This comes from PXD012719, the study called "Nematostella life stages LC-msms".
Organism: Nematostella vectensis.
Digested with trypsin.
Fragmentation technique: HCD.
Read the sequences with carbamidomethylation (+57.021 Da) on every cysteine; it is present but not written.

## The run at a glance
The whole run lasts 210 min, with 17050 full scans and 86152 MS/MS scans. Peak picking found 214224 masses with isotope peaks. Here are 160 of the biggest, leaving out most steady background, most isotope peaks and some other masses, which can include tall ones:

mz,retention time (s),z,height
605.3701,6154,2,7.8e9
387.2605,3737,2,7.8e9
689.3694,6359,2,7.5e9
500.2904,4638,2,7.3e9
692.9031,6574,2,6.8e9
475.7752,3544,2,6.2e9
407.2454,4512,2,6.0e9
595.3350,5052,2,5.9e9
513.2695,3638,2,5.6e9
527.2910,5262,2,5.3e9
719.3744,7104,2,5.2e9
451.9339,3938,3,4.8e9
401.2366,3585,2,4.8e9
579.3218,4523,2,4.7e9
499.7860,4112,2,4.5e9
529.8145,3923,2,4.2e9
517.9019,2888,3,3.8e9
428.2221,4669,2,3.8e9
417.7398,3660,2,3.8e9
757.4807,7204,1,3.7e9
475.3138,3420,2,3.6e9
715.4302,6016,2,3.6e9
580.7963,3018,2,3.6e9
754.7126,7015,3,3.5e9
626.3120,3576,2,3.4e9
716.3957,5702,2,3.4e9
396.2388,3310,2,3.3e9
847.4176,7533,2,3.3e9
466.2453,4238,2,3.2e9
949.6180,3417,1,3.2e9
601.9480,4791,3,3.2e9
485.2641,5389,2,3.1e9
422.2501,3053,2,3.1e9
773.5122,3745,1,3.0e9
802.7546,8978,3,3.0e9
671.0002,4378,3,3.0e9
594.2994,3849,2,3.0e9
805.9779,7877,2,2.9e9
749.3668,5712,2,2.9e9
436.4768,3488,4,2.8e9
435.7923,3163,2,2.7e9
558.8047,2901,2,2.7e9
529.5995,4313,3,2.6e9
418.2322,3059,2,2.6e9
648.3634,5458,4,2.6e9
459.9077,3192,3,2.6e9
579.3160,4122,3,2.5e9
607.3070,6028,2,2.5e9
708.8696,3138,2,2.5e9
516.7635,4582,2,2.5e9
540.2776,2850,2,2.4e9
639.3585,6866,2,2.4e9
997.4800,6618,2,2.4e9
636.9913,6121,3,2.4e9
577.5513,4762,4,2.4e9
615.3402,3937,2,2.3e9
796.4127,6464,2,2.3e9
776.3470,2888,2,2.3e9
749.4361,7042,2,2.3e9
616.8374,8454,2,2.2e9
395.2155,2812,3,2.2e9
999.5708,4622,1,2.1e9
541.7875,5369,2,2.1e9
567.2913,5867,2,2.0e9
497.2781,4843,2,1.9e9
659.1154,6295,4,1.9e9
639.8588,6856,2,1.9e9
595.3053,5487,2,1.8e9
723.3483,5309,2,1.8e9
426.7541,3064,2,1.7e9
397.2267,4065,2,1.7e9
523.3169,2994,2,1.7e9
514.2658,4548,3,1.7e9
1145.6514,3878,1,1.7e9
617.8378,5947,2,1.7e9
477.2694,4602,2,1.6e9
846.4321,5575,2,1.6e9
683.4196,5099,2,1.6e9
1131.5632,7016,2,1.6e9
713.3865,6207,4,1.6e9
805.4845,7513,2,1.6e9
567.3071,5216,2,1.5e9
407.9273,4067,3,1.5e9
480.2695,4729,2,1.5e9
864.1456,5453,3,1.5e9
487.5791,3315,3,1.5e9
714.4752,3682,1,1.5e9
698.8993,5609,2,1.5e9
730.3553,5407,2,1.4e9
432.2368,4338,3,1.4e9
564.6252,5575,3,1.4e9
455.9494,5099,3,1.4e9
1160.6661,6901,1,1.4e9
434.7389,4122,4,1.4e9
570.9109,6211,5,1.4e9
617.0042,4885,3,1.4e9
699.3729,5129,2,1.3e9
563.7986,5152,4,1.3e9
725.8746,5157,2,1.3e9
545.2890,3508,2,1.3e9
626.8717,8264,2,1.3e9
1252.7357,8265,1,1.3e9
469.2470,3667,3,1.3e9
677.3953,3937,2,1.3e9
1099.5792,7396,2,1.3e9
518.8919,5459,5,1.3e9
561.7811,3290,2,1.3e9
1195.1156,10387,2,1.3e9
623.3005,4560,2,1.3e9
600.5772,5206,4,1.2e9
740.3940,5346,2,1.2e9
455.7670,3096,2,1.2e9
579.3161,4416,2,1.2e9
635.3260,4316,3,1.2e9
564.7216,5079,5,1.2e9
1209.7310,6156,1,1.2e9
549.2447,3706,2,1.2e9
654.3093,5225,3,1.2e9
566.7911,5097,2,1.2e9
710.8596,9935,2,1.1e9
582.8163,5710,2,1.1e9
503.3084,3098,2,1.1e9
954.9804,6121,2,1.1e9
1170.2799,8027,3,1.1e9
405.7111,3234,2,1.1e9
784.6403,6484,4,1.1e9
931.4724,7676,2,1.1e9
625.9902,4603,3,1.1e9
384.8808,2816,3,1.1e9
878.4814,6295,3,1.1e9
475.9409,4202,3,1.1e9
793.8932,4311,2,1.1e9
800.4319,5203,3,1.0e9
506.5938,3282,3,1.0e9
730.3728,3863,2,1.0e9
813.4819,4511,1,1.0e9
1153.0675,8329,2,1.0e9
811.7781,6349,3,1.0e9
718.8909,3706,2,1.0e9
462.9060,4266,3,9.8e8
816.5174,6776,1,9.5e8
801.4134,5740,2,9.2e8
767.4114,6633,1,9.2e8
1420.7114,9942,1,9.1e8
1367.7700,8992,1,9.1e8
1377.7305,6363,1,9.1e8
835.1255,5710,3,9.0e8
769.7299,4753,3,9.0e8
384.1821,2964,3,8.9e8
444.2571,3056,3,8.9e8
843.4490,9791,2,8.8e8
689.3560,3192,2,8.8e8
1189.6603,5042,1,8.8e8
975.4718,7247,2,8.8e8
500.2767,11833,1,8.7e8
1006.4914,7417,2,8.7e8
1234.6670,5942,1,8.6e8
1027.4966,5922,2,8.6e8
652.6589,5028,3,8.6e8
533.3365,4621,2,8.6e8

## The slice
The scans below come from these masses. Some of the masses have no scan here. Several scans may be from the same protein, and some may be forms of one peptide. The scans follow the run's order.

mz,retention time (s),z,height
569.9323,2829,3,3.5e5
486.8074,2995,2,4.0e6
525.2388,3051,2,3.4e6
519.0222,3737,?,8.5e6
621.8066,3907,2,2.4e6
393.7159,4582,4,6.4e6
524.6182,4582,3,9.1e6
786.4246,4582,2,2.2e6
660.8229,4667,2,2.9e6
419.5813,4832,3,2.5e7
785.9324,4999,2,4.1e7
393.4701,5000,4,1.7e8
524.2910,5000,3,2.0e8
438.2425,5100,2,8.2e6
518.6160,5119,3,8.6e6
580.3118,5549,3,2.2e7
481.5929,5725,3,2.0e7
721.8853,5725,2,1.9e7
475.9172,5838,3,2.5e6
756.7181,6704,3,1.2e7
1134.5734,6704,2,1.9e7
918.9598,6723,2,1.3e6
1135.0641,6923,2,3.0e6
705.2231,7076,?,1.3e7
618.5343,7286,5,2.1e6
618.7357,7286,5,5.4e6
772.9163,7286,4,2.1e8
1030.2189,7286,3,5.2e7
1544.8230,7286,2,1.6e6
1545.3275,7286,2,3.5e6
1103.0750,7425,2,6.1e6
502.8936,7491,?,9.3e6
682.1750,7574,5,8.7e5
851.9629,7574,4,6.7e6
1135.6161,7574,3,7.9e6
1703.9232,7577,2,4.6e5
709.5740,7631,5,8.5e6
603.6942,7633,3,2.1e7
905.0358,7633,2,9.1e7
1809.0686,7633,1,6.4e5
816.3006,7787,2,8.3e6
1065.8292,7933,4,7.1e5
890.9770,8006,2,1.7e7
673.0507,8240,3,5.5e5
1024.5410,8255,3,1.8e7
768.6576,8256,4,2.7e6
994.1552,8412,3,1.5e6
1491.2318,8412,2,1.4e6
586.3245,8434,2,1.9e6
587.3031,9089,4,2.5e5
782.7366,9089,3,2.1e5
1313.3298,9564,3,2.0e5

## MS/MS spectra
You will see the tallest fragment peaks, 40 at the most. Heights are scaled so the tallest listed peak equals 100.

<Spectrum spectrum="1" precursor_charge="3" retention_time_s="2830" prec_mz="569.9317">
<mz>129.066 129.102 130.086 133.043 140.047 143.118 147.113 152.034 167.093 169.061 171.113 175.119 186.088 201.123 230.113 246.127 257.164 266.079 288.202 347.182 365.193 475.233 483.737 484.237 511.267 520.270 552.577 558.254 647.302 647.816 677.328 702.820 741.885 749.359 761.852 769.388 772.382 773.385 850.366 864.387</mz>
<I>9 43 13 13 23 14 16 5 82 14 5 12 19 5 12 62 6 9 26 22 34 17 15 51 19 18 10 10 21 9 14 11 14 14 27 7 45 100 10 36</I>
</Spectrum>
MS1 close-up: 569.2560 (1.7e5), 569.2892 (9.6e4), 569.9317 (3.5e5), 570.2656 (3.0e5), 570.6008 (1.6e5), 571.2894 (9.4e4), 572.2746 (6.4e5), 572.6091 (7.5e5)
Fragment assignments: 147.113 y1, 167.093 y3^2, 677.328 y6, 647.302 y11^2, 761.852 y13^2, 186.088 b2, 129.102 y1-H2O, 130.086 y1-NH3, 702.820 y12-NH3^2, 169.061 b2-NH3
Top candidate: GQTQTEEEKGTWGEK
ID confidence: 0.90
Source protein: Spartin (NEMVEDRAFT_v1g240041, A7RQX2)

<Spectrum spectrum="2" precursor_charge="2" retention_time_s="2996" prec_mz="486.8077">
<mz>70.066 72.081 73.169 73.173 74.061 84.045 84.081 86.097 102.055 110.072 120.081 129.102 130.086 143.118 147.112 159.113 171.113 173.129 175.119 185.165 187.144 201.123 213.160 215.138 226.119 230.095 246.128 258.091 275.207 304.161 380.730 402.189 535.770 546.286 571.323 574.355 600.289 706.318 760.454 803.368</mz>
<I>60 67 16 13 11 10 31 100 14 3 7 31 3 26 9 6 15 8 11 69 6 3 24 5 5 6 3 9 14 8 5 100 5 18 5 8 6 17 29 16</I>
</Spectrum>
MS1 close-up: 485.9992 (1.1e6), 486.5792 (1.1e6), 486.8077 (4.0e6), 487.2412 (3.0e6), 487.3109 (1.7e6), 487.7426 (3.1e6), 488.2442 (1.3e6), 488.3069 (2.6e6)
Fragment assignments: 147.112 y1, 275.207 y2, 574.355 y5, 760.454 y7, 380.730 y7^2, 213.160 b2, 129.102 y1-H2O, 130.086 y1-NH3, 185.165 a2, 143.118 internal-VA-CO, 171.113 internal-VA, 72.081 imm. V, 84.081 imm. K-NH3, 86.097 imm. L/I
Top candidate: LVSVALDKK
ID confidence: 0.95
Source protein: WD40 repeat-like protein (NEMVEDRAFT_v1g94209, A7RUR9)

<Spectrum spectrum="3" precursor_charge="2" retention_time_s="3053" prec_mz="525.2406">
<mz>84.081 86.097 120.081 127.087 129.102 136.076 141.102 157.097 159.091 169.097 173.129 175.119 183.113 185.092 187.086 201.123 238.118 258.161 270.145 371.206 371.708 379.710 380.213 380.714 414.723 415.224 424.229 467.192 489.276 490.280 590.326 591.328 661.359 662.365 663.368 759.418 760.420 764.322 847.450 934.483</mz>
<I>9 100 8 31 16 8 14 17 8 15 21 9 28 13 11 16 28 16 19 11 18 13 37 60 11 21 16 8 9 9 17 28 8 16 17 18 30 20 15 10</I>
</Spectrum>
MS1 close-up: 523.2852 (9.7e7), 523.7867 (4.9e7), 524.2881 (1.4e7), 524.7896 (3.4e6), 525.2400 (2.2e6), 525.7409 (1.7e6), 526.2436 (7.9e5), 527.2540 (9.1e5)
Fragment assignments: 489.276 y5, 764.322 y7, 129.102 y1-H2O, 467.192 y8-NH3^2, 258.161 a2, 84.081 imm. K-NH3, 159.091 imm. W
Top candidate: VWDCAAAEK
ID confidence: 0.90
Source protein: WD40 repeat-like protein (NEMVEDRAFT_v1g94209, A7RUR9)

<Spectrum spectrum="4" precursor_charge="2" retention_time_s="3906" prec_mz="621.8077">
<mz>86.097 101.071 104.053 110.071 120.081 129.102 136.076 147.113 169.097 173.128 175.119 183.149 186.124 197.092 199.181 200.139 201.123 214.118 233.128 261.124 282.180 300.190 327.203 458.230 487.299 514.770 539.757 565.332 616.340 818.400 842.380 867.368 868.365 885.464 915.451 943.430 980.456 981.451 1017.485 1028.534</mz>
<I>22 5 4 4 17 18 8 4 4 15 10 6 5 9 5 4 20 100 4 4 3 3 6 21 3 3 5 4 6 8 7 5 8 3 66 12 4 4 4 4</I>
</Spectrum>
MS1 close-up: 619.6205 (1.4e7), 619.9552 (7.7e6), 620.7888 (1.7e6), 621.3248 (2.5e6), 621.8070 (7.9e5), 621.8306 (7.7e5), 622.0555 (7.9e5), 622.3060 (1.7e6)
Fragment assignments: 175.119 y1, 842.380 y7, 943.430 y8, 201.123 b2, 300.190 b3, 282.180 b3-H2O, 173.128 a2, 86.097 imm. L/I, 136.076 imm. Y
Top candidate: SLVTGSSIYCR
ID confidence: 0.90
Source protein: Spartin (NEMVEDRAFT_v1g240041, A7RQX2)

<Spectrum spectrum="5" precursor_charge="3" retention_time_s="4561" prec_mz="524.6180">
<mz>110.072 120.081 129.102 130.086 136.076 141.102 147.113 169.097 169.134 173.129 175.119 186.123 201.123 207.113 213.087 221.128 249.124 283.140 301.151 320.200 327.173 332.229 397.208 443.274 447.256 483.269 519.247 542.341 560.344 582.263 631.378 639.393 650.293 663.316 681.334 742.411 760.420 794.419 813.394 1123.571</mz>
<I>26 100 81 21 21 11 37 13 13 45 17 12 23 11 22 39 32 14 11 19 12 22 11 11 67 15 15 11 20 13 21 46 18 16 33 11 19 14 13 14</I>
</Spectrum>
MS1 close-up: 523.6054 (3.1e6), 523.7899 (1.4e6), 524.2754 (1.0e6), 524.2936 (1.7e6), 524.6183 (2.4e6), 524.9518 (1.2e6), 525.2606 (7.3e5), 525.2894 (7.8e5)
Fragment assignments: 147.113 y1, 332.229 y3, 447.256 y4, 560.344 y5, 631.378 y6, 760.420 y7, 129.102 y1-H2O, 130.086 y1-NH3, 742.411 y7-H2O, 582.263 b5-H2O, 681.334 b6-H2O, 794.419 b7-H2O, 249.124 a2, 186.123 internal-GK, 301.151 internal-N(deam)GK, 110.072 imm. H, 120.081 imm. F
Top candidate: EFVHSVIEALN(deam)GKK
ID confidence: 0.90
Source protein: Malate dehydrogenase (NEMVEDRAFT_v1g248519, A7T1J0)

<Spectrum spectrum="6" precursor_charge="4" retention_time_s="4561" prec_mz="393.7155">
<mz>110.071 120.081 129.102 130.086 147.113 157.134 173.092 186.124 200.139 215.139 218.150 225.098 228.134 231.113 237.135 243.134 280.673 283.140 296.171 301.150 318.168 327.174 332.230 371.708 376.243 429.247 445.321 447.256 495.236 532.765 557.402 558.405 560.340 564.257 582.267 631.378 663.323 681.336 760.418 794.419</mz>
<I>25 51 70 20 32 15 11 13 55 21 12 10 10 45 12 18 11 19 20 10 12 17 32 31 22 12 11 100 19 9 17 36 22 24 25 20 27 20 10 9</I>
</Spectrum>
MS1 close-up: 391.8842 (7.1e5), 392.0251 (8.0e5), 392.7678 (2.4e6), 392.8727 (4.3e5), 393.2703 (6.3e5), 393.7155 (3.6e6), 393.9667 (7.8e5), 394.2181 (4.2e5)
Same neutral mass as scan 5, in a different charge state and at about the same time. Shared peaks include scan 5's y1, y3, y4, y5, y6 and y7.
Fragment assignments: 147.113 y1, 332.230 y3, 447.256 y4, 560.340 y5, 280.673 y5^2, 631.378 y6, 760.418 y7, 129.102 y1-H2O, 130.086 y1-NH3, 429.247 y4-H2O, 371.708 y7-H2O^2, 495.236 b4-H2O, 582.267 b5-H2O, 681.336 b6-H2O, 794.419 b7-H2O, 186.124 internal-GK, 215.139 internal-IE-CO, 225.098 internal-HS, 237.135 internal-VH, 243.134 internal-IE, 301.150 internal-N(deam)GK, 110.071 imm. H, 120.081 imm. F
Top candidate: EFVHSVIEALN(deam)GKK
ID confidence: 0.90
Source protein: Malate dehydrogenase (NEMVEDRAFT_v1g248519, A7T1J0)

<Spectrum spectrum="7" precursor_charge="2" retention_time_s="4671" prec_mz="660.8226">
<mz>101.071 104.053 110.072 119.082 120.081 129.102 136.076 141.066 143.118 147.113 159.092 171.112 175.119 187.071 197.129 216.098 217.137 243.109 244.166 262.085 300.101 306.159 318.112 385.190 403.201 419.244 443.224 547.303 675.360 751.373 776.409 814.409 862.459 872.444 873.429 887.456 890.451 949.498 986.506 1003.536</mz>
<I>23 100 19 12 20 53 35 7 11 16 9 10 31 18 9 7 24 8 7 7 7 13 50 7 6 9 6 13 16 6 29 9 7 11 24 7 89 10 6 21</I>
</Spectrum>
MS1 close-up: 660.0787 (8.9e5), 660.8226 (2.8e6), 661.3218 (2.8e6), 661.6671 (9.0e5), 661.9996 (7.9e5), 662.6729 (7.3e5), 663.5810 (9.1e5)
Fragment assignments: 175.119 y1, 306.159 y2, 419.244 y3, 547.303 y4, 675.360 y5, 776.409 y6, 890.451 y7, 1003.536 y8, 187.071 b2, 318.112 b3, 872.444 y7-H2O, 873.429 y7-NH3, 986.506 y8-NH3, 300.101 b3-H2O, 216.098 internal-NT, 101.071 imm. Q, 104.053 imm. M
Top candidate: ADMINTQQLMR
ID confidence: 0.99
Source protein: Uncharacterized protein (NEMVEDRAFT_v1g158412, A7RGP8)

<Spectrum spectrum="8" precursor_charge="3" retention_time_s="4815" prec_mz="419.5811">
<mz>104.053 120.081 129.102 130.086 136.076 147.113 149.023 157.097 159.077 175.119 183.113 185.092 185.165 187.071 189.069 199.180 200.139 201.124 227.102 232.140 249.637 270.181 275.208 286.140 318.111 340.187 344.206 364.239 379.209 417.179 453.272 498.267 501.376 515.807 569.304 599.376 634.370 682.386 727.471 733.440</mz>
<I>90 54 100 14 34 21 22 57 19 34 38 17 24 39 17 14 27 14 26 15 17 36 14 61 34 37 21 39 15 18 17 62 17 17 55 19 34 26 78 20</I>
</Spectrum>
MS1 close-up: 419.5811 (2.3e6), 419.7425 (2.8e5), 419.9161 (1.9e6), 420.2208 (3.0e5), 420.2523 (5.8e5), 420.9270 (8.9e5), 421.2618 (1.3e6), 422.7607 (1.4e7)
Fragment assignments: none
Top candidate: no reliable match

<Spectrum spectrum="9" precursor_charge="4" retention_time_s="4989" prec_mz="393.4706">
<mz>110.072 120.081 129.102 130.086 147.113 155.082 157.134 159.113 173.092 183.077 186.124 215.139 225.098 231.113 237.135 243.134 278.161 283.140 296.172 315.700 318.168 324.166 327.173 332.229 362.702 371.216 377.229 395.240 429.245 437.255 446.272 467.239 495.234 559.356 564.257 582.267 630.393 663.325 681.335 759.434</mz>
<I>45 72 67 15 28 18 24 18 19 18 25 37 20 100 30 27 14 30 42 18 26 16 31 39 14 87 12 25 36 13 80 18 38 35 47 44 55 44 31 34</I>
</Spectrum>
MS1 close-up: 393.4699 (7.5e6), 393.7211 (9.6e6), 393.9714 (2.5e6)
Against scan 5, this peptide measures about 0.98 Da lighter. The peaks in common include that scan's y1 and y3. Moved by the same mass: scan 5's y4 to 446.272, y5 to 559.356, y6 to 630.393, y7 to 759.434.
Fragment assignments: 147.113 y1, 332.229 y3, 446.272 y4, 559.356 y5, 630.393 y6, 315.700 y6^2, 759.434 y7, 129.102 y1-H2O, 130.086 y1-NH3, 429.245 y4-NH3, 371.216 y7-H2O^2, 495.234 b4-H2O, 582.267 b5-H2O, 681.335 b6-H2O, 186.124 internal-GK, 215.139 internal-IE-CO, 225.098 internal-HS, 237.135 internal-VH, 243.134 internal-IE, 324.166 internal-VHS, 110.072 imm. H, 120.081 imm. F
Top candidate: EFVHSVIEALNGKK
ID confidence: 0.90
Source protein: Malate dehydrogenase (NEMVEDRAFT_v1g248519, A7T1J0)

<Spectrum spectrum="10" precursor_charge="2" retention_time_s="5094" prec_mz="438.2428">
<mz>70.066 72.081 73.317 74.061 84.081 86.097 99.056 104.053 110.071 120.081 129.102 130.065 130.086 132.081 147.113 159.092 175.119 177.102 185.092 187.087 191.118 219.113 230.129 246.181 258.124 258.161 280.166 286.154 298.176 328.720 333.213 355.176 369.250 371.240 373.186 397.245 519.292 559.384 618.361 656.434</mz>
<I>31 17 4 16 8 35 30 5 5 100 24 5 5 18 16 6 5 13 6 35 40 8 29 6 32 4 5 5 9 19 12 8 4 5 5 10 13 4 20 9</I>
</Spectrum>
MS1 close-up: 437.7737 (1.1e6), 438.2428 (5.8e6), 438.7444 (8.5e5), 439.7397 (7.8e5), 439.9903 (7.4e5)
Fragment assignments: 147.113 y1, 246.181 y2, 333.213 y3, 519.292 y4, 618.361 y5, 258.124 b2, 129.102 y1-H2O, 130.086 y1-NH3, 230.129 a2, 355.176 internal-VWS-H2O, 373.186 internal-VWS, 72.081 imm. V, 84.081 imm. K-NH3, 159.092 imm. W
Top candidate: AWVWSVK
ID confidence: 0.99
Source protein: RanBD1 domain-containing protein (NEMVEDRAFT_v1g185023, A7S303)

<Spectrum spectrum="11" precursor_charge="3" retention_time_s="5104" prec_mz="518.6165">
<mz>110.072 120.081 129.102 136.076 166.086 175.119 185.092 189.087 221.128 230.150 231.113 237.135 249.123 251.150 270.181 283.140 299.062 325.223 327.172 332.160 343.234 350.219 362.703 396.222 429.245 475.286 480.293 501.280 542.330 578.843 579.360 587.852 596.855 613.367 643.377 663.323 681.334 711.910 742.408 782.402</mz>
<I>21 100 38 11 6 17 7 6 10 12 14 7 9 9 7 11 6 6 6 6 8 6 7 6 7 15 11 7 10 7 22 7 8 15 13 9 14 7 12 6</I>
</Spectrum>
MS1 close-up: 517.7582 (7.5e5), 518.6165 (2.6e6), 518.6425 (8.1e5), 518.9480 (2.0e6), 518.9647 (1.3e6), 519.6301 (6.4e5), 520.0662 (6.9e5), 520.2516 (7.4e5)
Fragment assignments: 429.245 y4, 542.330 y5, 613.367 y6, 742.408 y7, 129.102 y1-H2O, 362.703 y7-H2O^2, 681.334 b6-H2O, 249.123 a2, 283.140 internal-N(-nh3)GK, 396.222 internal-LN(-nh3)GK, 110.072 imm. H, 120.081 imm. F
Top candidate: EFVHSVIEALN(-nh3)GKK
ID confidence: 0.35
Source protein: Malate dehydrogenase (NEMVEDRAFT_v1g248519, A7T1J0), if the peptide is right

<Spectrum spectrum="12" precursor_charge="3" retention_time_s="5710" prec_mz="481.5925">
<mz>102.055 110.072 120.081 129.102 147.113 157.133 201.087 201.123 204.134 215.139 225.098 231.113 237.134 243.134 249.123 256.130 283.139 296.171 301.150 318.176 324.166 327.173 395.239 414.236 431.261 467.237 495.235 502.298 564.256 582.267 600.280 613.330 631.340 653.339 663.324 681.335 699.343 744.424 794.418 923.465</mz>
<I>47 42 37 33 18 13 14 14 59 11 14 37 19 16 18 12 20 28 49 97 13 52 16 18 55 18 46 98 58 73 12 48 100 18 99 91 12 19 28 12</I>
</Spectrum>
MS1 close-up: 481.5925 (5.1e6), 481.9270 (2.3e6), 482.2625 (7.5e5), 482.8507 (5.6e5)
Against scan 9, the neutral mass is about 128.10 Da lighter. The peaks in common include that scan's y1. Shifted by that mass: that scan's y3 to 204.134 (y2 here), y4 to 318.176 (y3 here), y5 to 431.261 (y4 here), y6 to 502.298 (y5 here), y7 to 631.340 (y6 here).
Fragment assignments: 147.113 y1, 204.134 y2, 318.176 y3, 431.261 y4, 502.298 y5, 631.340 y6, 744.424 y7, 600.280 b5, 699.343 b6, 129.102 y1-H2O, 301.150 y3-NH3, 414.236 y4-NH3, 613.330 y6-H2O, 495.235 b4-H2O, 582.267 b5-H2O, 681.335 b6-H2O, 794.418 b7-H2O, 923.465 b8-H2O, 102.055 a1, 249.123 a2, 201.087 internal-EA, 215.139 internal-IE-CO, 225.098 internal-HS, 237.134 internal-VH, 243.134 internal-IE, 324.166 internal-VHS, 110.072 imm. H, 120.081 imm. F
Top candidate: EFVHSVIEALNGK
ID confidence: 0.99
Source protein: Malate dehydrogenase (NEMVEDRAFT_v1g248519, A7T1J0)

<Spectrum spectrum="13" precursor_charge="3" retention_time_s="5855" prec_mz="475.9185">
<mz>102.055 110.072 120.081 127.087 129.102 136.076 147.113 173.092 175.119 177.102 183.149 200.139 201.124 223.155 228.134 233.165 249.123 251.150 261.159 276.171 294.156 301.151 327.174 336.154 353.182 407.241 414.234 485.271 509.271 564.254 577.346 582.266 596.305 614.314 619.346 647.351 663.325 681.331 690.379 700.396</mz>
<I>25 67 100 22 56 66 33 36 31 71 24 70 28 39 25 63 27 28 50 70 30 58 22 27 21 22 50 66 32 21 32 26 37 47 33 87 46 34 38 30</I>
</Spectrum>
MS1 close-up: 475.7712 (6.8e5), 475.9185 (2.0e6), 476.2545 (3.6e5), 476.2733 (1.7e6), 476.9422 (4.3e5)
Fragment assignments: 147.113 y1, 301.151 y3, 414.234 y4, 485.271 y5, 614.314 y6, 129.102 y1-H2O, 596.305 y6-H2O, 582.266 b5-H2O, 681.331 b6-H2O, 102.055 a1, 249.123 a2, 110.072 imm. H, 120.081 imm. F
Top candidate: EFVHSVIEALN(-nh3)GK
ID confidence: 0.40
Source protein: Malate dehydrogenase (NEMVEDRAFT_v1g248519, A7T1J0), if the peptide is right

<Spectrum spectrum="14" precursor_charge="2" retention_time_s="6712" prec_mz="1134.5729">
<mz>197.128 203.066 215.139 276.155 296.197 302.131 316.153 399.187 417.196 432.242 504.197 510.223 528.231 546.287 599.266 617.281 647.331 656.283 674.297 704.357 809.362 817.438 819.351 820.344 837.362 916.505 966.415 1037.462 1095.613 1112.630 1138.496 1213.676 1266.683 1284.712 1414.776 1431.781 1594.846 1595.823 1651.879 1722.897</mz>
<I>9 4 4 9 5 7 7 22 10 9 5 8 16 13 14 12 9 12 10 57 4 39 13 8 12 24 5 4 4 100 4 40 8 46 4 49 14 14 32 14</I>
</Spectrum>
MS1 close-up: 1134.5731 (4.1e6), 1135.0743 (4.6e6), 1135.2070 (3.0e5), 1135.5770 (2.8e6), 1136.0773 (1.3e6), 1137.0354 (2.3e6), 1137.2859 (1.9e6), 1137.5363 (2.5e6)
Fragment assignments: 276.155 y2, 432.242 y4, 546.287 y5, 647.331 y6, 704.357 y7, 817.438 y8, 916.505 y9, 1112.630 y11, 1213.676 y12, 1284.712 y13, 1431.781 y14, 1594.846 y15, 1651.879 y16, 1722.897 y17, 203.066 b2, 316.153 b3, 417.196 b4, 617.281 b6, 674.297 b7, 837.362 b8, 1095.613 y11-NH3, 399.187 b4-H2O, 528.231 b5-H2O, 599.266 b6-H2O, 656.283 b7-H2O, 819.351 b8-H2O, 966.415 b9-H2O, 1037.462 b10-H2O, 1138.496 b11-H2O, 809.362 a8, 197.128 internal-PV, 215.139 internal-LT, 296.197 internal-PVV
Top candidate: SDLTEAGYFATPVVLGTNGVEK
ID confidence: 0.99
Source protein: Malate dehydrogenase (NEMVEDRAFT_v1g248519, A7T1J0)

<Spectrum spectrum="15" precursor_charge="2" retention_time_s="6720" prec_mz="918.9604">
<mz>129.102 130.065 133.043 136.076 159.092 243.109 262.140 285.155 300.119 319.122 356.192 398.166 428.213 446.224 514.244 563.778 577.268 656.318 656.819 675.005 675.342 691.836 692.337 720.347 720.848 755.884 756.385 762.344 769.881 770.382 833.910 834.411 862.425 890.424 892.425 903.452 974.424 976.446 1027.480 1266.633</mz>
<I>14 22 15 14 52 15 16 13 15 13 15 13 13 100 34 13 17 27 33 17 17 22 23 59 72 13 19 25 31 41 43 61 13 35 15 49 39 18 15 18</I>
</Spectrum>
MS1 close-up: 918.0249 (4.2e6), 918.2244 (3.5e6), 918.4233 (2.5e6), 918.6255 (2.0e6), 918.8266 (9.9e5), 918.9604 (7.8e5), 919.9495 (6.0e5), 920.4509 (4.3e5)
Fragment assignments: 762.344 y6, 890.424 y7, 1027.480 y8, 514.244 y8^2, 720.347 y11-H2O^2, 720.848 y11-NH3^2
Top candidate: KNHHRHHKPDVM(ox)ER
ID confidence: 0.25
Next best: FDQENLVGEVRMRDK with an M+1 precursor (0.10)
Different peptides fit this precursor.
Source protein: CDAN1-interacting nuclease 1 (NEMVEDRAFT_v1g88457, A7RP44), if the peptide is right

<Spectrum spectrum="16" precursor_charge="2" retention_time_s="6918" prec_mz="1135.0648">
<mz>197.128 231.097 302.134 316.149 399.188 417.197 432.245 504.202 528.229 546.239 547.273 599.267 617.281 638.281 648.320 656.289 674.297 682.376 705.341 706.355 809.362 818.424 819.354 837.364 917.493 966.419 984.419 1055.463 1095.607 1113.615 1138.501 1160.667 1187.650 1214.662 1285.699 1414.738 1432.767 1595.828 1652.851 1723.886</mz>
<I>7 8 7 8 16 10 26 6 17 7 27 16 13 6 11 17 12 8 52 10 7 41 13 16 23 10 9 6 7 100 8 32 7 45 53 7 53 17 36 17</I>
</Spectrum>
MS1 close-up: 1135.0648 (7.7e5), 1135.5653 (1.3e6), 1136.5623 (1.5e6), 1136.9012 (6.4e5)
Against scan 14, the neutral mass is about 0.98 Da heavier. Shared peaks include that scan's b3, b4, b6, b7, b8 and y4. Moved by the same mass: that scan's y5 to 547.273, y6 to 648.320, y7 to 705.341, y8 to 818.424, y9 to 917.493.
Fragment assignments: 432.245 y4, 547.273 y5, 648.320 y6, 705.341 y7, 818.424 y8, 917.493 y9, 1113.615 y11, 1214.662 y12, 1285.699 y13, 1432.767 y14, 1595.828 y15, 1652.851 y16, 1723.886 y17, 316.149 b3, 417.197 b4, 546.239 b5, 617.281 b6, 674.297 b7, 837.364 b8, 1055.463 b10, 1095.607 y11-H2O, 399.188 b4-H2O, 528.229 b5-H2O, 599.267 b6-H2O, 656.289 b7-H2O, 819.354 b8-H2O, 966.419 b9-H2O, 1138.501 b11-H2O, 809.362 a8, 197.128 internal-PV, 231.097 internal-TE, 302.134 internal-TEA
Top candidate: SDLTEAGYFATPVVLGTN(deam)GVEK
ID confidence: 0.99
Source protein: Malate dehydrogenase (NEMVEDRAFT_v1g248519, A7T1J0)

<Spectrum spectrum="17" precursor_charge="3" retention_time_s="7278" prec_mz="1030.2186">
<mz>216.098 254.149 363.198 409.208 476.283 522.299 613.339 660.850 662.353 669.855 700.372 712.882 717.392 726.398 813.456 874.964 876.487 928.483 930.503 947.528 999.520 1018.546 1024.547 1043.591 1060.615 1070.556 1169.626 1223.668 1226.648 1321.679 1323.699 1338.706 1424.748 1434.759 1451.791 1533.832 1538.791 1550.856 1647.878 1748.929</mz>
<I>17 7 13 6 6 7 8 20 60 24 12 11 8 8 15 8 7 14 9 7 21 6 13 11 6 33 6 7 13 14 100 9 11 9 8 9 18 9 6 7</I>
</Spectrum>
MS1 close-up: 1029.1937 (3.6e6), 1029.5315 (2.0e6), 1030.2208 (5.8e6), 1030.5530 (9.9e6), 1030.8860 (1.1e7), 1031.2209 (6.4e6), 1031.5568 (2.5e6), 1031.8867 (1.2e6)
Fragment assignments: 363.198 y3, 476.283 y4, 613.339 y5, 700.372 y6, 813.456 y7, 928.483 y8, 999.520 y9, 1070.556 y10, 1169.626 y11, 1226.648 y12, 1323.699 y13, 662.353 y13^2, 1424.748 y14, 712.882 y14^2, 1538.791 y15, 216.098 b2, 876.487 b8, 947.528 b9, 1060.615 b10, 1223.668 b11, 1338.706 b12, 669.855 b12^2, 1451.791 b13, 726.398 b13^2, 1550.856 b14, 409.208 b4-NH3, 930.503 b9-NH3, 1043.591 b10-NH3, 1321.679 b12-NH3, 660.850 b12-H2O^2, 1434.759 b13-NH3, 717.392 b13-H2O^2, 1533.832 b14-NH3, 1647.878 b15-NH3, 1748.929 b16-NH3, 874.964 b16-NH3^2, 1024.547 prec-NH3^3, 254.149 internal-PGV
Top candidate: QSPLISHLALYDIVNTPGVAADLSHISTR
ID confidence: 0.99
Source protein: Malate dehydrogenase (NEMVEDRAFT_v1g248519, A7T1J0)

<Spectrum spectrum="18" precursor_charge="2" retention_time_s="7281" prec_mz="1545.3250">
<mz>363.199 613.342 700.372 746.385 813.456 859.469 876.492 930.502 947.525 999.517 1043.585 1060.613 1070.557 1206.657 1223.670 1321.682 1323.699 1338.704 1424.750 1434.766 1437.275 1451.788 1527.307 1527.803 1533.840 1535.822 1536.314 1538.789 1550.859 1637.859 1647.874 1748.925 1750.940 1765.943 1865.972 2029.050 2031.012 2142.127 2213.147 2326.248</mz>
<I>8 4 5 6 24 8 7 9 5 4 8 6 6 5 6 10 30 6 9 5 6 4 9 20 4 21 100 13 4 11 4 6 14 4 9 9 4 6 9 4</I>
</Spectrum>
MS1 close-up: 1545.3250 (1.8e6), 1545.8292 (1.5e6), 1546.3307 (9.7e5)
Fragment assignments: 363.199 y3, 613.342 y5, 700.372 y6, 813.456 y7, 999.517 y9, 1070.557 y10, 1323.699 y13, 1424.750 y14, 1538.789 y15, 1637.859 y16, 1750.940 y17, 1865.972 y18, 2029.050 y19, 2142.127 y20, 2213.147 y21, 2326.248 y22, 1437.275 y27^2, 876.492 b8, 947.525 b9, 1060.613 b10, 1223.670 b11, 1338.704 b12, 1451.788 b13, 1550.859 b14, 1765.943 b16, 746.385 b7-NH3, 859.469 b8-NH3, 930.502 b9-NH3, 1043.585 b10-NH3, 1206.657 b11-NH3, 1321.682 b12-NH3, 1434.766 b13-NH3, 1533.840 b14-NH3, 1647.874 b15-NH3, 1748.925 b16-NH3, 1535.822 prec-H2O^2, 1536.314 prec-NH3^2
Top candidate: QSPLISHLALYDIVNTPGVAADLSHISTR with an M+1 precursor
ID confidence: 0.99
Source protein: Malate dehydrogenase (NEMVEDRAFT_v1g248519, A7T1J0)

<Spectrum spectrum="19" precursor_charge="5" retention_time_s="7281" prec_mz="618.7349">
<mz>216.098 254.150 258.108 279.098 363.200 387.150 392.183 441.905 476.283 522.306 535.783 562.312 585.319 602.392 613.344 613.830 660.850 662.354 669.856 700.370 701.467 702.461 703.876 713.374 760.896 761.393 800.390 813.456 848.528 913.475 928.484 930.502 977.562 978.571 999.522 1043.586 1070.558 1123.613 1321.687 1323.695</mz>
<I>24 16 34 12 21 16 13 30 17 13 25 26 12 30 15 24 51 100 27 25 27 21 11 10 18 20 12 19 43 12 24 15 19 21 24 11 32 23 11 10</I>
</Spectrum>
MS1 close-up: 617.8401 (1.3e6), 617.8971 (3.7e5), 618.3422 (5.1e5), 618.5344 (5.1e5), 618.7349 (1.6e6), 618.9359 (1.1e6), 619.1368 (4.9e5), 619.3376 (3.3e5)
Fragment assignments: 363.200 y3, 476.283 y4, 613.344 y5, 700.370 y6, 813.456 y7, 928.484 y8, 999.522 y9, 1070.558 y10, 535.783 y10^2, 585.319 y11^2, 613.830 y12^2, 1323.695 y13, 662.354 y13^2, 441.905 y13^3, 216.098 b2, 669.856 b12^2, 703.876 y14-H2O^2, 760.896 y15-H2O^2, 761.393 y15-NH3^2, 930.502 b9-NH3, 1043.586 b10-NH3, 1321.687 b12-NH3, 660.850 b12-H2O^2, 254.150 internal-PGV, 258.108 internal-AAD, 279.098 internal-YD, 392.183 internal-LYD
Top candidate: QSPLISHLALYDIVNTPGVAADLSHISTR with an M+1 precursor
ID confidence: 0.85
Source protein: Malate dehydrogenase (NEMVEDRAFT_v1g248519, A7T1J0)

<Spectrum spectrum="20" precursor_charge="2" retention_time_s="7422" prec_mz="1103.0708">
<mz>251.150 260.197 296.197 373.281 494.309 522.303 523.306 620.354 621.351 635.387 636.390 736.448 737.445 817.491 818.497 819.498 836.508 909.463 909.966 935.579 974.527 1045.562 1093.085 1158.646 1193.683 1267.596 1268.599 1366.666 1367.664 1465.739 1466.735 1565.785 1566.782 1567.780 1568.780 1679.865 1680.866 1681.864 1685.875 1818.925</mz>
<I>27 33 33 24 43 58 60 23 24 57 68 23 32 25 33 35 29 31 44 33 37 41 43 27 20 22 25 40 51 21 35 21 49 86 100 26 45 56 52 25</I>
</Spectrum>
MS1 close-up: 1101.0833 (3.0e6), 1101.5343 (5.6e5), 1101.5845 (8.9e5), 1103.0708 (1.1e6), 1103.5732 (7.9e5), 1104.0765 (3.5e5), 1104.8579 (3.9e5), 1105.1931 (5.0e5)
Fragment assignments: 974.527 y9, 1045.562 y10, 1158.646 y11, 1685.875 y16
Top candidate: VVSFSPDDSLLASAALDQTIR
ID confidence: 0.60
Source protein: WD40 repeat-like protein (NEMVEDRAFT_v1g94209, A7RUR9), if the peptide is right

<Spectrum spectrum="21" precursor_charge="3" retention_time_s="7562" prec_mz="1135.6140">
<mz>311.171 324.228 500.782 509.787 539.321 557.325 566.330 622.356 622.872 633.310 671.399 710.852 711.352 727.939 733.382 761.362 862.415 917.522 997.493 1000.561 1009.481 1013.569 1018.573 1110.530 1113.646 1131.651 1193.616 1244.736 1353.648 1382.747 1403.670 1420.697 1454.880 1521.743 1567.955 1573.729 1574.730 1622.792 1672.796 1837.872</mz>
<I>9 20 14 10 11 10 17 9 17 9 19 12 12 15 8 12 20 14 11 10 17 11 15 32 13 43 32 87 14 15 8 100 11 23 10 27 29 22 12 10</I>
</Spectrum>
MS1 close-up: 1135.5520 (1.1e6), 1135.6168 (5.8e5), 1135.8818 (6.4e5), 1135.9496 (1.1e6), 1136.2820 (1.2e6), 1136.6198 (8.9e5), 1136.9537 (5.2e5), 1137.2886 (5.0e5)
Fragment assignments: 633.310 y5, 761.362 y6, 862.415 y7, 1009.481 y8, 1110.530 y9, 1420.697 y12, 710.852 y12^2, 1521.743 y13, 1622.792 y14, 1837.872 y16, 917.522 b10, 1018.573 b11, 509.787 b11^2, 1131.651 b12, 566.330 b12^2, 1244.736 b13, 622.872 b13^2, 671.399 b14^2, 1454.880 b15, 727.939 b15^2, 1567.955 b16, 1403.670 y12-NH3, 1000.561 b11-H2O, 500.782 b11-H2O^2, 1113.646 b12-H2O, 557.325 b12-H2O^2, 311.171 internal-PNV, 324.228 internal-ILP, 539.321 internal-PLLSQ, 711.352 y12^2 iso1
Top candidate: IPVIGGHSGVTILPLLSQTTPNVTFTQDELEK
ID confidence: 0.90
Source protein: Malate dehydrogenase (NEMVEDRAFT_v1g248519, A7T1J0)

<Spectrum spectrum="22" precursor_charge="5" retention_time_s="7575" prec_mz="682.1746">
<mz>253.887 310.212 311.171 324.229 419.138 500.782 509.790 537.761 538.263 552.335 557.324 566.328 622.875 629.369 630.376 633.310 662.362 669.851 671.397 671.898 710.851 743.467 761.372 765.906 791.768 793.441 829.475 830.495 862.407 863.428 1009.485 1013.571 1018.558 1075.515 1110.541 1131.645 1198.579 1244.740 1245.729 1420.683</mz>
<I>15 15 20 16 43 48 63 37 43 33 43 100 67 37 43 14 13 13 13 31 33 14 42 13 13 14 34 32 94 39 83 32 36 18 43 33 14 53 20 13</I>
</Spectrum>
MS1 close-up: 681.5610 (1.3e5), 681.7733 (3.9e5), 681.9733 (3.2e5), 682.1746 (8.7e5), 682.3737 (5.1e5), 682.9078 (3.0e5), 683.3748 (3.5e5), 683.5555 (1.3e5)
Fragment assignments: 633.310 y5, 761.372 y6, 862.407 y7, 1009.485 y8, 1110.541 y9, 1420.683 y12, 710.851 y12^2, 310.212 b3, 1018.558 b11, 509.790 b11^2, 1131.645 b12, 566.328 b12^2, 1244.740 b13, 622.875 b13^2, 671.397 b14^2, 500.782 b11-H2O^2, 557.324 b12-H2O^2, 311.171 internal-PNV, 324.229 internal-ILP, 671.898 b14^2 iso1
Top candidate: IPVIGGHSGVTILPLLSQTTPNVTFTQDELEK with an M+2 precursor
ID confidence: 0.90
Source protein: Malate dehydrogenase (NEMVEDRAFT_v1g248519, A7T1J0)

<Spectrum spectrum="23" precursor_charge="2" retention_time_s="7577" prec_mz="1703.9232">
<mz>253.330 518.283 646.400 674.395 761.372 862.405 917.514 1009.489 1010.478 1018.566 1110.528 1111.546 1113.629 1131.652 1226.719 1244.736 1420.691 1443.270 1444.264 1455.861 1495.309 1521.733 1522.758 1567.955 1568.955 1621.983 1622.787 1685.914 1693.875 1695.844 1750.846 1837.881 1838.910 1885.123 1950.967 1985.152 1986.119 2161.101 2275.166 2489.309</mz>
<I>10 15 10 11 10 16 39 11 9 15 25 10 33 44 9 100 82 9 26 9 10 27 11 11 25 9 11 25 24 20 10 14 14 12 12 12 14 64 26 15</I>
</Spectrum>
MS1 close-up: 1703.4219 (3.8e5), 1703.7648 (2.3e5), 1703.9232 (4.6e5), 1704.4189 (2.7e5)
Fragment assignments: 518.283 y4, 761.372 y6, 862.405 y7, 1009.489 y8, 1110.528 y9, 1420.691 y12, 1521.733 y13, 1622.787 y14, 1750.846 y15, 1837.881 y16, 1950.967 y17, 2161.101 y19, 674.395 b7, 917.514 b10, 1018.566 b11, 1131.652 b12, 1244.736 b13, 1567.955 b16, 1985.152 b20, 1444.264 b28^2, 1113.629 b12-H2O, 1226.719 b13-H2O, 646.400 a7, 1568.955 b16 iso1
Top candidate: IPVIGGHSGVTILPLLSQTTPNVTFTQDELEK with an M+2 precursor
ID confidence: 0.99
Source protein: Malate dehydrogenase (NEMVEDRAFT_v1g248519, A7T1J0)

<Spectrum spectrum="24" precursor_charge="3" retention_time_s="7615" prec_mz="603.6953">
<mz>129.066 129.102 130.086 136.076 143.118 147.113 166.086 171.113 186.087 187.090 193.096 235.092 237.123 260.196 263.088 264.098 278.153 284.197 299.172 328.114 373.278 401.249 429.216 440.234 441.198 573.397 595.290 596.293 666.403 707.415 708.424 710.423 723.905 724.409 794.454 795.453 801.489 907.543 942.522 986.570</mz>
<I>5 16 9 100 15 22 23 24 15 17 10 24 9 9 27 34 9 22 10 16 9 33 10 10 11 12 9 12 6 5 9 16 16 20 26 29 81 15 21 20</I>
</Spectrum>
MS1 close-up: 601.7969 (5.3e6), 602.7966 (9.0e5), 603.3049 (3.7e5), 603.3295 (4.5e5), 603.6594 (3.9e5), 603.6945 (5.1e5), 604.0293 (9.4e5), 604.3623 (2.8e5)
Fragment assignments: 147.113 y1, 260.196 y2, 373.278 y3, 573.397 y5, 801.489 y7, 401.249 y7^2, 986.570 y9, 171.113 b2, 284.197 b3, 710.423 b9, 129.102 y1-H2O, 130.086 y1-NH3, 143.118 a2, 186.087 internal-AGG, 299.172 internal-IGQ, 429.216 internal-PMSL
Top candidate: VAILGAAGGIGQPMSLLLK
ID confidence: 0.99
Source protein: Malate dehydrogenase (NEMVEDRAFT_v1g248519, A7T1J0)

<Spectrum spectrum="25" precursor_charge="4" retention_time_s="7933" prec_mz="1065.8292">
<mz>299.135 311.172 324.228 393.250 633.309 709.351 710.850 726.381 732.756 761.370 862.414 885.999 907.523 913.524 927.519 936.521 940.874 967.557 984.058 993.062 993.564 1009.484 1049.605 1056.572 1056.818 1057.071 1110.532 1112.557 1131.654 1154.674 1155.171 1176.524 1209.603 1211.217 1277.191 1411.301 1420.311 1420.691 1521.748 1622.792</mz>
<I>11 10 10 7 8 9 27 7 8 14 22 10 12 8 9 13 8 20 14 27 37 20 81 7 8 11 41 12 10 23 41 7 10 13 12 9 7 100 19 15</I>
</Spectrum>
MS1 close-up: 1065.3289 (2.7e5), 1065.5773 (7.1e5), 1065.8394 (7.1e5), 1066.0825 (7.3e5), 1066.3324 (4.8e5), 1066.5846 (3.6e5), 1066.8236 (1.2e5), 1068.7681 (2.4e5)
Fragment assignments: 633.309 y5, 761.370 y6, 862.414 y7, 1009.484 y8, 1110.532 y9, 1209.603 y10, 1420.691 y12, 710.850 y12^2, 1521.748 y13, 1622.792 y14, 726.381 b7, 967.557 b9, 885.999 b18^2, 936.521 b19^2, 993.062 b20^2, 1049.605 b21^2, 1154.674 b23^2, 1211.217 b24^2, 709.351 b7-NH3, 927.519 b19-H2O^2, 984.058 b20-H2O^2, 1411.301 b28-NH3^2, 311.172 internal-PNV, 324.228 internal-ILP, 993.564 b20^2 iso1, 1155.171 b23^2 iso1
Top candidate: GLDVNNIKIPVIGGHSGVTILPLLSQTTPNVTFTQDELEK with an M+2 precursor
ID confidence: 0.85
Source protein: Malate dehydrogenase (NEMVEDRAFT_v1g248519, A7T1J0)

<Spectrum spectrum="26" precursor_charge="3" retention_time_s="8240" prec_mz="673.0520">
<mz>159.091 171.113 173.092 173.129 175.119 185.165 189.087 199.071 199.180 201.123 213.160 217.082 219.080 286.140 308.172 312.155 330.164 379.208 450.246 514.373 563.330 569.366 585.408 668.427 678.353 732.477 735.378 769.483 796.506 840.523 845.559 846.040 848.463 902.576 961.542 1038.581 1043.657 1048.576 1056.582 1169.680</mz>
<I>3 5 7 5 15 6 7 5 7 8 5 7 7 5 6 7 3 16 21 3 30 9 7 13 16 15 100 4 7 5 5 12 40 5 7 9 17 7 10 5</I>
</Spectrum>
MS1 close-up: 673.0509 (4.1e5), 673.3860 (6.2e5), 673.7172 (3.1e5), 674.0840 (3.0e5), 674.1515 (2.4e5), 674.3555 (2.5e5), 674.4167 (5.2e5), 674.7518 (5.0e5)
Fragment assignments: 175.119 y1, 379.208 y3, 450.246 y4, 563.330 y5, 678.353 y6, 735.378 y7, 848.463 y8, 961.542 y9, 1048.576 y10, 569.366 b5, 668.427 b6, 769.483 b7, 840.523 b8, 1056.582 b10, 1169.680 b11, 1038.581 b10-H2O, 171.113 internal-LG, 173.092 internal-TA, 173.129 internal-VT-CO, 185.165 internal-VL-CO, 189.087 internal-ES-CO, 199.071 internal-ES-H2O, 201.123 internal-VT, 213.160 internal-VL, 217.082 internal-ES, 286.140 internal-LGD, 312.155 internal-ESL-H2O, 330.164 internal-ESL
Top candidate: VKEVLVTAESLLGDLAGFR
ID confidence: 0.99
Source protein: Cytoplasmic dynein 2 heavy chain 1 (NEMVEDRAFT_v1g244113, A7SBE7)

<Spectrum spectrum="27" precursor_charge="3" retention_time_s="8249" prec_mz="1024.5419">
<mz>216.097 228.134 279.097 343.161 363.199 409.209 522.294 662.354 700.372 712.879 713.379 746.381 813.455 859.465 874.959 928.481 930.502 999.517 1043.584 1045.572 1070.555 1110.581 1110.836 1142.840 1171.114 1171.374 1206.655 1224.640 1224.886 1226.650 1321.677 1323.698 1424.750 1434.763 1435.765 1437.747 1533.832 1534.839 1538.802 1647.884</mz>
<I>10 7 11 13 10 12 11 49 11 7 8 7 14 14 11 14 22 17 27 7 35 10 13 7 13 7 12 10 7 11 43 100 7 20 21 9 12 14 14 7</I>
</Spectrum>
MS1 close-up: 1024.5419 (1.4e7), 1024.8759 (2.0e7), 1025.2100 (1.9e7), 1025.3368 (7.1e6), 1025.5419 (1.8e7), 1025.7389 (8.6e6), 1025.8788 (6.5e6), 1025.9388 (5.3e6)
Compared with scan 17, the neutral mass is about 17.03 Da lighter. The peaks in common include scan 17's y9, y10, y12, y13, y13^2, y14, y14^2 and y15. Shifted by that mass: scan 17's b8 to 859.465, b9 to 930.502, b10 to 1043.584, b11 to 1206.655, b12 to 1321.677.
Fragment assignments: 363.199 y3, 700.372 y6, 813.455 y7, 928.481 y8, 999.517 y9, 1070.555 y10, 1226.650 y12, 1323.698 y13, 662.354 y13^2, 1424.750 y14, 712.879 y14^2, 1538.802 y15, 409.209 b4, 522.294 b5, 746.381 b7, 859.465 b8, 930.502 b9, 1043.584 b10, 1206.655 b11, 1321.677 b12, 1434.763 b13, 1533.832 b14, 1647.884 b15, 874.959 b16^2, 279.097 b3-NH3, 216.097 internal-NT, 228.134 internal-GVA, 713.379 y14^2 iso1, 1435.765 b13 iso1, 1534.839 b14 iso1
Top candidate: (pyro)-QSPLISHLALYDIVNTPGVAADLSHISTR
ID confidence: 0.99
Source protein: Malate dehydrogenase (NEMVEDRAFT_v1g248519, A7T1J0)

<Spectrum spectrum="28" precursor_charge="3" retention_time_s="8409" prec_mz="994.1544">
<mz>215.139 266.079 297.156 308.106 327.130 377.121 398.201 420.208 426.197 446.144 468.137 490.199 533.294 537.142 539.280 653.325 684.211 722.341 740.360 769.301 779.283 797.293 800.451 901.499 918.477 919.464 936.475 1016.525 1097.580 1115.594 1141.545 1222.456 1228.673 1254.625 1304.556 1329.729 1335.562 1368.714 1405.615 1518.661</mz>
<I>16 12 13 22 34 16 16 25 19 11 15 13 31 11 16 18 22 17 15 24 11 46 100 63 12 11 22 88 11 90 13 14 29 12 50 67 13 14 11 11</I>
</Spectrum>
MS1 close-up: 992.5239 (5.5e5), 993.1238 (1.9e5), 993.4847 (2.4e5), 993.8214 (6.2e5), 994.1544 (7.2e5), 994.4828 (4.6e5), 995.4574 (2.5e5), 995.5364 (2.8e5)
Fragment assignments: 420.208 y4, 533.294 y5, 800.451 y8, 901.499 y9, 1016.525 y10, 1115.594 y11, 1228.673 y12, 1329.729 y13, 308.106 b2, 468.137 b3, 684.211 b5, 797.293 b6, 1335.562 b11, 1097.580 y11-H2O, 779.283 b6-H2O, 769.301 a6, 215.139 internal-IT, 327.130 internal-PND, 426.197 internal-PNDV, 490.199 internal-CSEL, 537.142 internal-CCSE, 539.280 internal-PNDVL, 653.325 internal-PNDVLN
Top candidate: FCCSELPNDVLNSITIVDTPGILSGEK with an M+2 precursor
ID confidence: 0.90
Source protein: Uncharacterized protein (NEMVEDRAFT_v1g158412, A7RGP8)

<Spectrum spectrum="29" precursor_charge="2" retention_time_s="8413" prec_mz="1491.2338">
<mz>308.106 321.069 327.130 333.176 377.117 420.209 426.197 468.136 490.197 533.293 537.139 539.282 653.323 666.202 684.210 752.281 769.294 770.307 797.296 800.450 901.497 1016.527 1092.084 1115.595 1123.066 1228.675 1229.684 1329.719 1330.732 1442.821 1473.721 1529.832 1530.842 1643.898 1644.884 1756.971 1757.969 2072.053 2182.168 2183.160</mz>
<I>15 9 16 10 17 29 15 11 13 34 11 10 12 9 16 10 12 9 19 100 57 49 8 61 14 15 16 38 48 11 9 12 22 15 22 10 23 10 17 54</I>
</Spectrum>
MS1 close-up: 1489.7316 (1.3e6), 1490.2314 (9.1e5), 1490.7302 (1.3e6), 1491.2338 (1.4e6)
Fragment assignments: 333.176 y3, 420.209 y4, 533.293 y5, 800.450 y8, 901.497 y9, 1016.527 y10, 1115.595 y11, 1228.675 y12, 1329.719 y13, 1442.821 y14, 1529.832 y15, 1643.898 y16, 1756.971 y17, 2182.168 y21, 308.106 b2, 468.136 b3, 684.210 b5, 797.296 b6, 666.202 b5-H2O, 321.069 internal-CC, 327.130 internal-PND, 426.197 internal-PNDV, 490.197 internal-CSEL, 537.139 internal-CCSE, 539.282 internal-PNDVL, 653.323 internal-PNDVLN, 1229.684 y12 iso1, 1330.732 y13 iso1, 1530.842 y15 iso1, 1757.969 y17 iso1, 2183.160 y21 iso1
Top candidate: FCCSELPNDVLNSITIVDTPGILSGEK with an M+3 precursor
ID confidence: 0.70
Next best: FCCSELPN(deam)DVLNSITIVDTPGILSGEK with an M+2 precursor (0.15); FCCSELPNDVLN(deam)SITIVDTPGILSGEK with an M+2 precursor (0.10)
Either deamidation, or the instrument picked a heavier isotope.
Source protein: Uncharacterized protein (NEMVEDRAFT_v1g158412, A7RGP8)

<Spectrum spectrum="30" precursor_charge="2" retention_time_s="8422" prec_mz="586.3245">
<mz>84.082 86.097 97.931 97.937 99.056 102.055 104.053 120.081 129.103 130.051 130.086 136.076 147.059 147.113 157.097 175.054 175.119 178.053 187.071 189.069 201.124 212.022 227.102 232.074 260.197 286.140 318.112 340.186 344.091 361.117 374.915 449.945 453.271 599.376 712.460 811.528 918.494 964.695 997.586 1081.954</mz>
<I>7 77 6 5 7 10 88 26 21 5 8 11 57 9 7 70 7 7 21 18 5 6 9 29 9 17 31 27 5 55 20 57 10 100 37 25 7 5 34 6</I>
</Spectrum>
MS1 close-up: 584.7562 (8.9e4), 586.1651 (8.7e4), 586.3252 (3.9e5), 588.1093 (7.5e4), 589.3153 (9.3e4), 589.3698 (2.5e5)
Fragment assignments: 147.113 y1, 260.197 y2, 599.376 y5, 712.460 y6, 811.528 y7, 997.586 y9, 175.054 b1, 232.074 b2, 361.117 b3, 129.103 y1-H2O, 130.086 y1-NH3, 147.059 a1, 187.071 internal-GE, 227.102 internal-PE, 286.140 internal-GEV, 340.186 internal-IPE, 453.271 internal-IPEL, 84.082 imm. K-NH3, 86.097 imm. L/I, 102.055 imm. E, 104.053 imm. M
Top candidate: (carb)-MGEVIPELLK
ID confidence: 0.90
Source protein: Malate dehydrogenase (NEMVEDRAFT_v1g248519, A7T1J0)

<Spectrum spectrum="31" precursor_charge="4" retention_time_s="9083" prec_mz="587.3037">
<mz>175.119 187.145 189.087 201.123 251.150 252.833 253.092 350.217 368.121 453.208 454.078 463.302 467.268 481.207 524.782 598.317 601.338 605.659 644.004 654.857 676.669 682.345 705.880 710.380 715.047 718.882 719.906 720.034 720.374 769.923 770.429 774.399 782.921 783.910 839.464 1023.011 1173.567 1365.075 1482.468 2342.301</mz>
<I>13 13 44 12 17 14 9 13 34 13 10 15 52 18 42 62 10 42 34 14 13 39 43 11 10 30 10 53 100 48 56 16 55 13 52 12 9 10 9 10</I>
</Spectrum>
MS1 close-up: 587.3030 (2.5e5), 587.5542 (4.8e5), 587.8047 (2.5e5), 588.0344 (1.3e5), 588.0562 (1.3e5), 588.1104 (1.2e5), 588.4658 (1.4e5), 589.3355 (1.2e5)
Fragment assignments: 175.119 y1, 467.268 y8^2, 524.782 y9^2, 598.317 y10^2, 654.857 y11^2, 718.882 y12^2, 782.921 y13^2, 839.464 y14^2, 605.659 y15^3, 644.004 y16^3, 1023.011 y17^2, 682.345 y17^3, 720.034 y18^3, 189.087 b2, 601.338 y5-NH3, 710.380 y12-NH3^2, 774.399 y13-NH3^2, 201.123 internal-SL, 251.150 internal-HI, 253.092 internal-DH, 368.121 internal-DDH, 481.207 internal-IDDH, 720.374 y18^3 iso1
Top candidate: STIDDHIQQLFDALMSSLRR
ID confidence: 0.99
Source protein: Cytoplasmic dynein 2 heavy chain 1 (NEMVEDRAFT_v1g244113, A7SBE7)

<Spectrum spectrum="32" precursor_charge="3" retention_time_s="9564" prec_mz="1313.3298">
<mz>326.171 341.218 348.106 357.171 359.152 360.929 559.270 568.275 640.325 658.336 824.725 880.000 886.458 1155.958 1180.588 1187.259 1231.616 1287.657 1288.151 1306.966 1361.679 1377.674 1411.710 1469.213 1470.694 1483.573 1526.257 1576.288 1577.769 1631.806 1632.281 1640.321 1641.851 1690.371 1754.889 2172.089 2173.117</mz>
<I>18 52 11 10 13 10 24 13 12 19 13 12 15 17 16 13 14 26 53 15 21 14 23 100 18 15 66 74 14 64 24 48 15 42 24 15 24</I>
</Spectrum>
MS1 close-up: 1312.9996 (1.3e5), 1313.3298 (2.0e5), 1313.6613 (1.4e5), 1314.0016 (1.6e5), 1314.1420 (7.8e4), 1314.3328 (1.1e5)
Fragment assignments: 886.458 y16^2, 1180.588 y22^2, 1287.657 y24^2, 1411.710 y26^2, 1469.213 y27^2, 1576.288 y29^2, 1640.321 y30^2, 559.270 b5, 658.336 b6, 1754.889 y16-NH3, 1631.806 y30-NH3^2, 640.325 b6-H2O, 359.152 internal-TQE, 1288.151 y24^2 iso1
Top candidate: SITQEVQTIDTFLTSGMEALSTRPQTVEEIGEANLK with an M+1 precursor
ID confidence: 0.60
Source protein: Cytoplasmic dynein 2 heavy chain 1 (NEMVEDRAFT_v1g244113, A7SBE7), if the peptide is right

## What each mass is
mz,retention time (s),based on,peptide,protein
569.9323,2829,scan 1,GQTQTEEEKGTWGEK,Spartin (A7RQX2)
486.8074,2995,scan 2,LVSVALDKK,WD40 repeat-like protein (A7RUR9)
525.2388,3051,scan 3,VWDCAAAEK,WD40 repeat-like protein (A7RUR9)
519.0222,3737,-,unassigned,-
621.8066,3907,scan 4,SLVTGSSIYCR,Spartin (A7RQX2)
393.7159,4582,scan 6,EFVHSVIEALN(deam)GKK,Malate dehydrogenase (A7T1J0)
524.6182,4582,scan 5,EFVHSVIEALN(deam)GKK,Malate dehydrogenase (A7T1J0)
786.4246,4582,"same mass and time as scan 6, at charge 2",EFVHSVIEALN(deam)GKK,Malate dehydrogenase (A7T1J0)
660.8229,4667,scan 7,ADMINTQQLMR,Uncharacterized protein (A7RGP8)
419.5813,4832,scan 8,unassigned,-
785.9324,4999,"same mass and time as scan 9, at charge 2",EFVHSVIEALNGKK,Malate dehydrogenase (A7T1J0)
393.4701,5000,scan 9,EFVHSVIEALNGKK,Malate dehydrogenase (A7T1J0)
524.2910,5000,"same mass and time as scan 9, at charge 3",EFVHSVIEALNGKK,Malate dehydrogenase (A7T1J0)
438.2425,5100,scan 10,AWVWSVK,RanBD1 domain-containing protein (A7S303)
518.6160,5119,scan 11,EFVHSVIEALN(-nh3)GKK (only a guess),"Malate dehydrogenase (A7T1J0), if the peptide is right"
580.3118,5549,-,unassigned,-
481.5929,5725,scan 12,EFVHSVIEALNGK,Malate dehydrogenase (A7T1J0)
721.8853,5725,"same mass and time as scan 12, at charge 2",EFVHSVIEALNGK,Malate dehydrogenase (A7T1J0)
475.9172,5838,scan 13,EFVHSVIEALN(-nh3)GK (only a guess),"Malate dehydrogenase (A7T1J0), if the peptide is right"
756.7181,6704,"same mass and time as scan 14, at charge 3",SDLTEAGYFATPVVLGTNGVEK,Malate dehydrogenase (A7T1J0)
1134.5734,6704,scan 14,SDLTEAGYFATPVVLGTNGVEK,Malate dehydrogenase (A7T1J0)
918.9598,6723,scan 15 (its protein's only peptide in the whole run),KNHHRHHKPDVM(ox)ER (only a guess),"CDAN1-interacting nuclease 1 (A7RP44), if the peptide is right (rests on one peptide)"
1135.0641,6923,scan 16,SDLTEAGYFATPVVLGTN(deam)GVEK,Malate dehydrogenase (A7T1J0)
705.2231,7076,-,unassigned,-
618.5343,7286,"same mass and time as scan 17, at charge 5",QSPLISHLALYDIVNTPGVAADLSHISTR,Malate dehydrogenase (A7T1J0)
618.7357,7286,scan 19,QSPLISHLALYDIVNTPGVAADLSHISTR with an M+1 precursor,Malate dehydrogenase (A7T1J0)
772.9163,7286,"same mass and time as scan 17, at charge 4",QSPLISHLALYDIVNTPGVAADLSHISTR,Malate dehydrogenase (A7T1J0)
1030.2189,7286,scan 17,QSPLISHLALYDIVNTPGVAADLSHISTR,Malate dehydrogenase (A7T1J0)
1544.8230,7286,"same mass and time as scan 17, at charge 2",QSPLISHLALYDIVNTPGVAADLSHISTR,Malate dehydrogenase (A7T1J0)
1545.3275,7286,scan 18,QSPLISHLALYDIVNTPGVAADLSHISTR with an M+1 precursor,Malate dehydrogenase (A7T1J0)
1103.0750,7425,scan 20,VVSFSPDDSLLASAALDQTIR (uncertain),"WD40 repeat-like protein (A7RUR9), if the peptide is right"
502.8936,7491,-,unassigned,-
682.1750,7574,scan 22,IPVIGGHSGVTILPLLSQTTPNVTFTQDELEK with an M+2 precursor,Malate dehydrogenase (A7T1J0)
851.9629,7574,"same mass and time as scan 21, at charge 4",IPVIGGHSGVTILPLLSQTTPNVTFTQDELEK,Malate dehydrogenase (A7T1J0)
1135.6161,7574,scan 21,IPVIGGHSGVTILPLLSQTTPNVTFTQDELEK,Malate dehydrogenase (A7T1J0)
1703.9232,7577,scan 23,IPVIGGHSGVTILPLLSQTTPNVTFTQDELEK with an M+2 precursor,Malate dehydrogenase (A7T1J0)
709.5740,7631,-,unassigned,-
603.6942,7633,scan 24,VAILGAAGGIGQPMSLLLK,Malate dehydrogenase (A7T1J0)
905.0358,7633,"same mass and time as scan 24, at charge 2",VAILGAAGGIGQPMSLLLK,Malate dehydrogenase (A7T1J0)
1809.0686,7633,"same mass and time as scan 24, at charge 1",VAILGAAGGIGQPMSLLLK,Malate dehydrogenase (A7T1J0)
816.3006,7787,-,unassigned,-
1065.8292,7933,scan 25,GLDVNNIKIPVIGGHSGVTILPLLSQTTPNVTFTQDELEK with an M+2 precursor,Malate dehydrogenase (A7T1J0)
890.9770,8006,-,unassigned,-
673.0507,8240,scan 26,VKEVLVTAESLLGDLAGFR,Cytoplasmic dynein 2 heavy chain 1 (A7SBE7)
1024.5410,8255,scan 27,(pyro)-QSPLISHLALYDIVNTPGVAADLSHISTR,Malate dehydrogenase (A7T1J0)
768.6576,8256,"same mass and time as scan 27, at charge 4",(pyro)-QSPLISHLALYDIVNTPGVAADLSHISTR,Malate dehydrogenase (A7T1J0)
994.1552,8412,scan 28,FCCSELPNDVLNSITIVDTPGILSGEK with an M+2 precursor,Uncharacterized protein (A7RGP8)
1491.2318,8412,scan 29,FCCSELPNDVLNSITIVDTPGILSGEK with an M+3 precursor (uncertain),Uncharacterized protein (A7RGP8)
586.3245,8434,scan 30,(carb)-MGEVIPELLK,Malate dehydrogenase (A7T1J0)
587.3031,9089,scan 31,STIDDHIQQLFDALMSSLRR,Cytoplasmic dynein 2 heavy chain 1 (A7SBE7)
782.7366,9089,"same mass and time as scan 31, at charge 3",STIDDHIQQLFDALMSSLRR,Cytoplasmic dynein 2 heavy chain 1 (A7SBE7)
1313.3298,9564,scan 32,SITQEVQTIDTFLTSGMEALSTRPQTVEEIGEANLK with an M+1 precursor (uncertain),"Cytoplasmic dynein 2 heavy chain 1 (A7SBE7), if the peptide is right"

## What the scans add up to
- Scans 1 and 4: 2 peptides of Spartin (NEMVEDRAFT_v1g240041, A7RQX2). These scans cover residues 48-58 and 284-298 of its 612 residues.
- Scans 2 and 3: 2 peptides of WD40 repeat-like protein (NEMVEDRAFT_v1g94209, A7RUR9). These scans cover residues 86-94 and 187-195 of its 273 residues. Scan 20 may belong here too.
- Scans 5, 6, 9, 12, 14, 16, 17, 18, 19, 21, 22, 23, 24, 25, 27 and 30: 8 peptides of Malate dehydrogenase (NEMVEDRAFT_v1g248519, A7T1J0). These scans cover residues 32-79, 191-230, 262-275, 285-306 and 321-330 of its 341 residues. Scans 11 and 13 may belong here too.
- Scans 7, 28 and 29: 2 peptides of Uncharacterized protein (NEMVEDRAFT_v1g158412, A7RGP8). These scans cover residues 136-162 and 221-231 of its 546 residues.
- Scans 26 and 31: 2 peptides of Cytoplasmic dynein 2 heavy chain 1 (NEMVEDRAFT_v1g244113, A7SBE7). These scans cover residues 504-522 and 927-946 of its 4294 residues. Scan 32 may belong here too.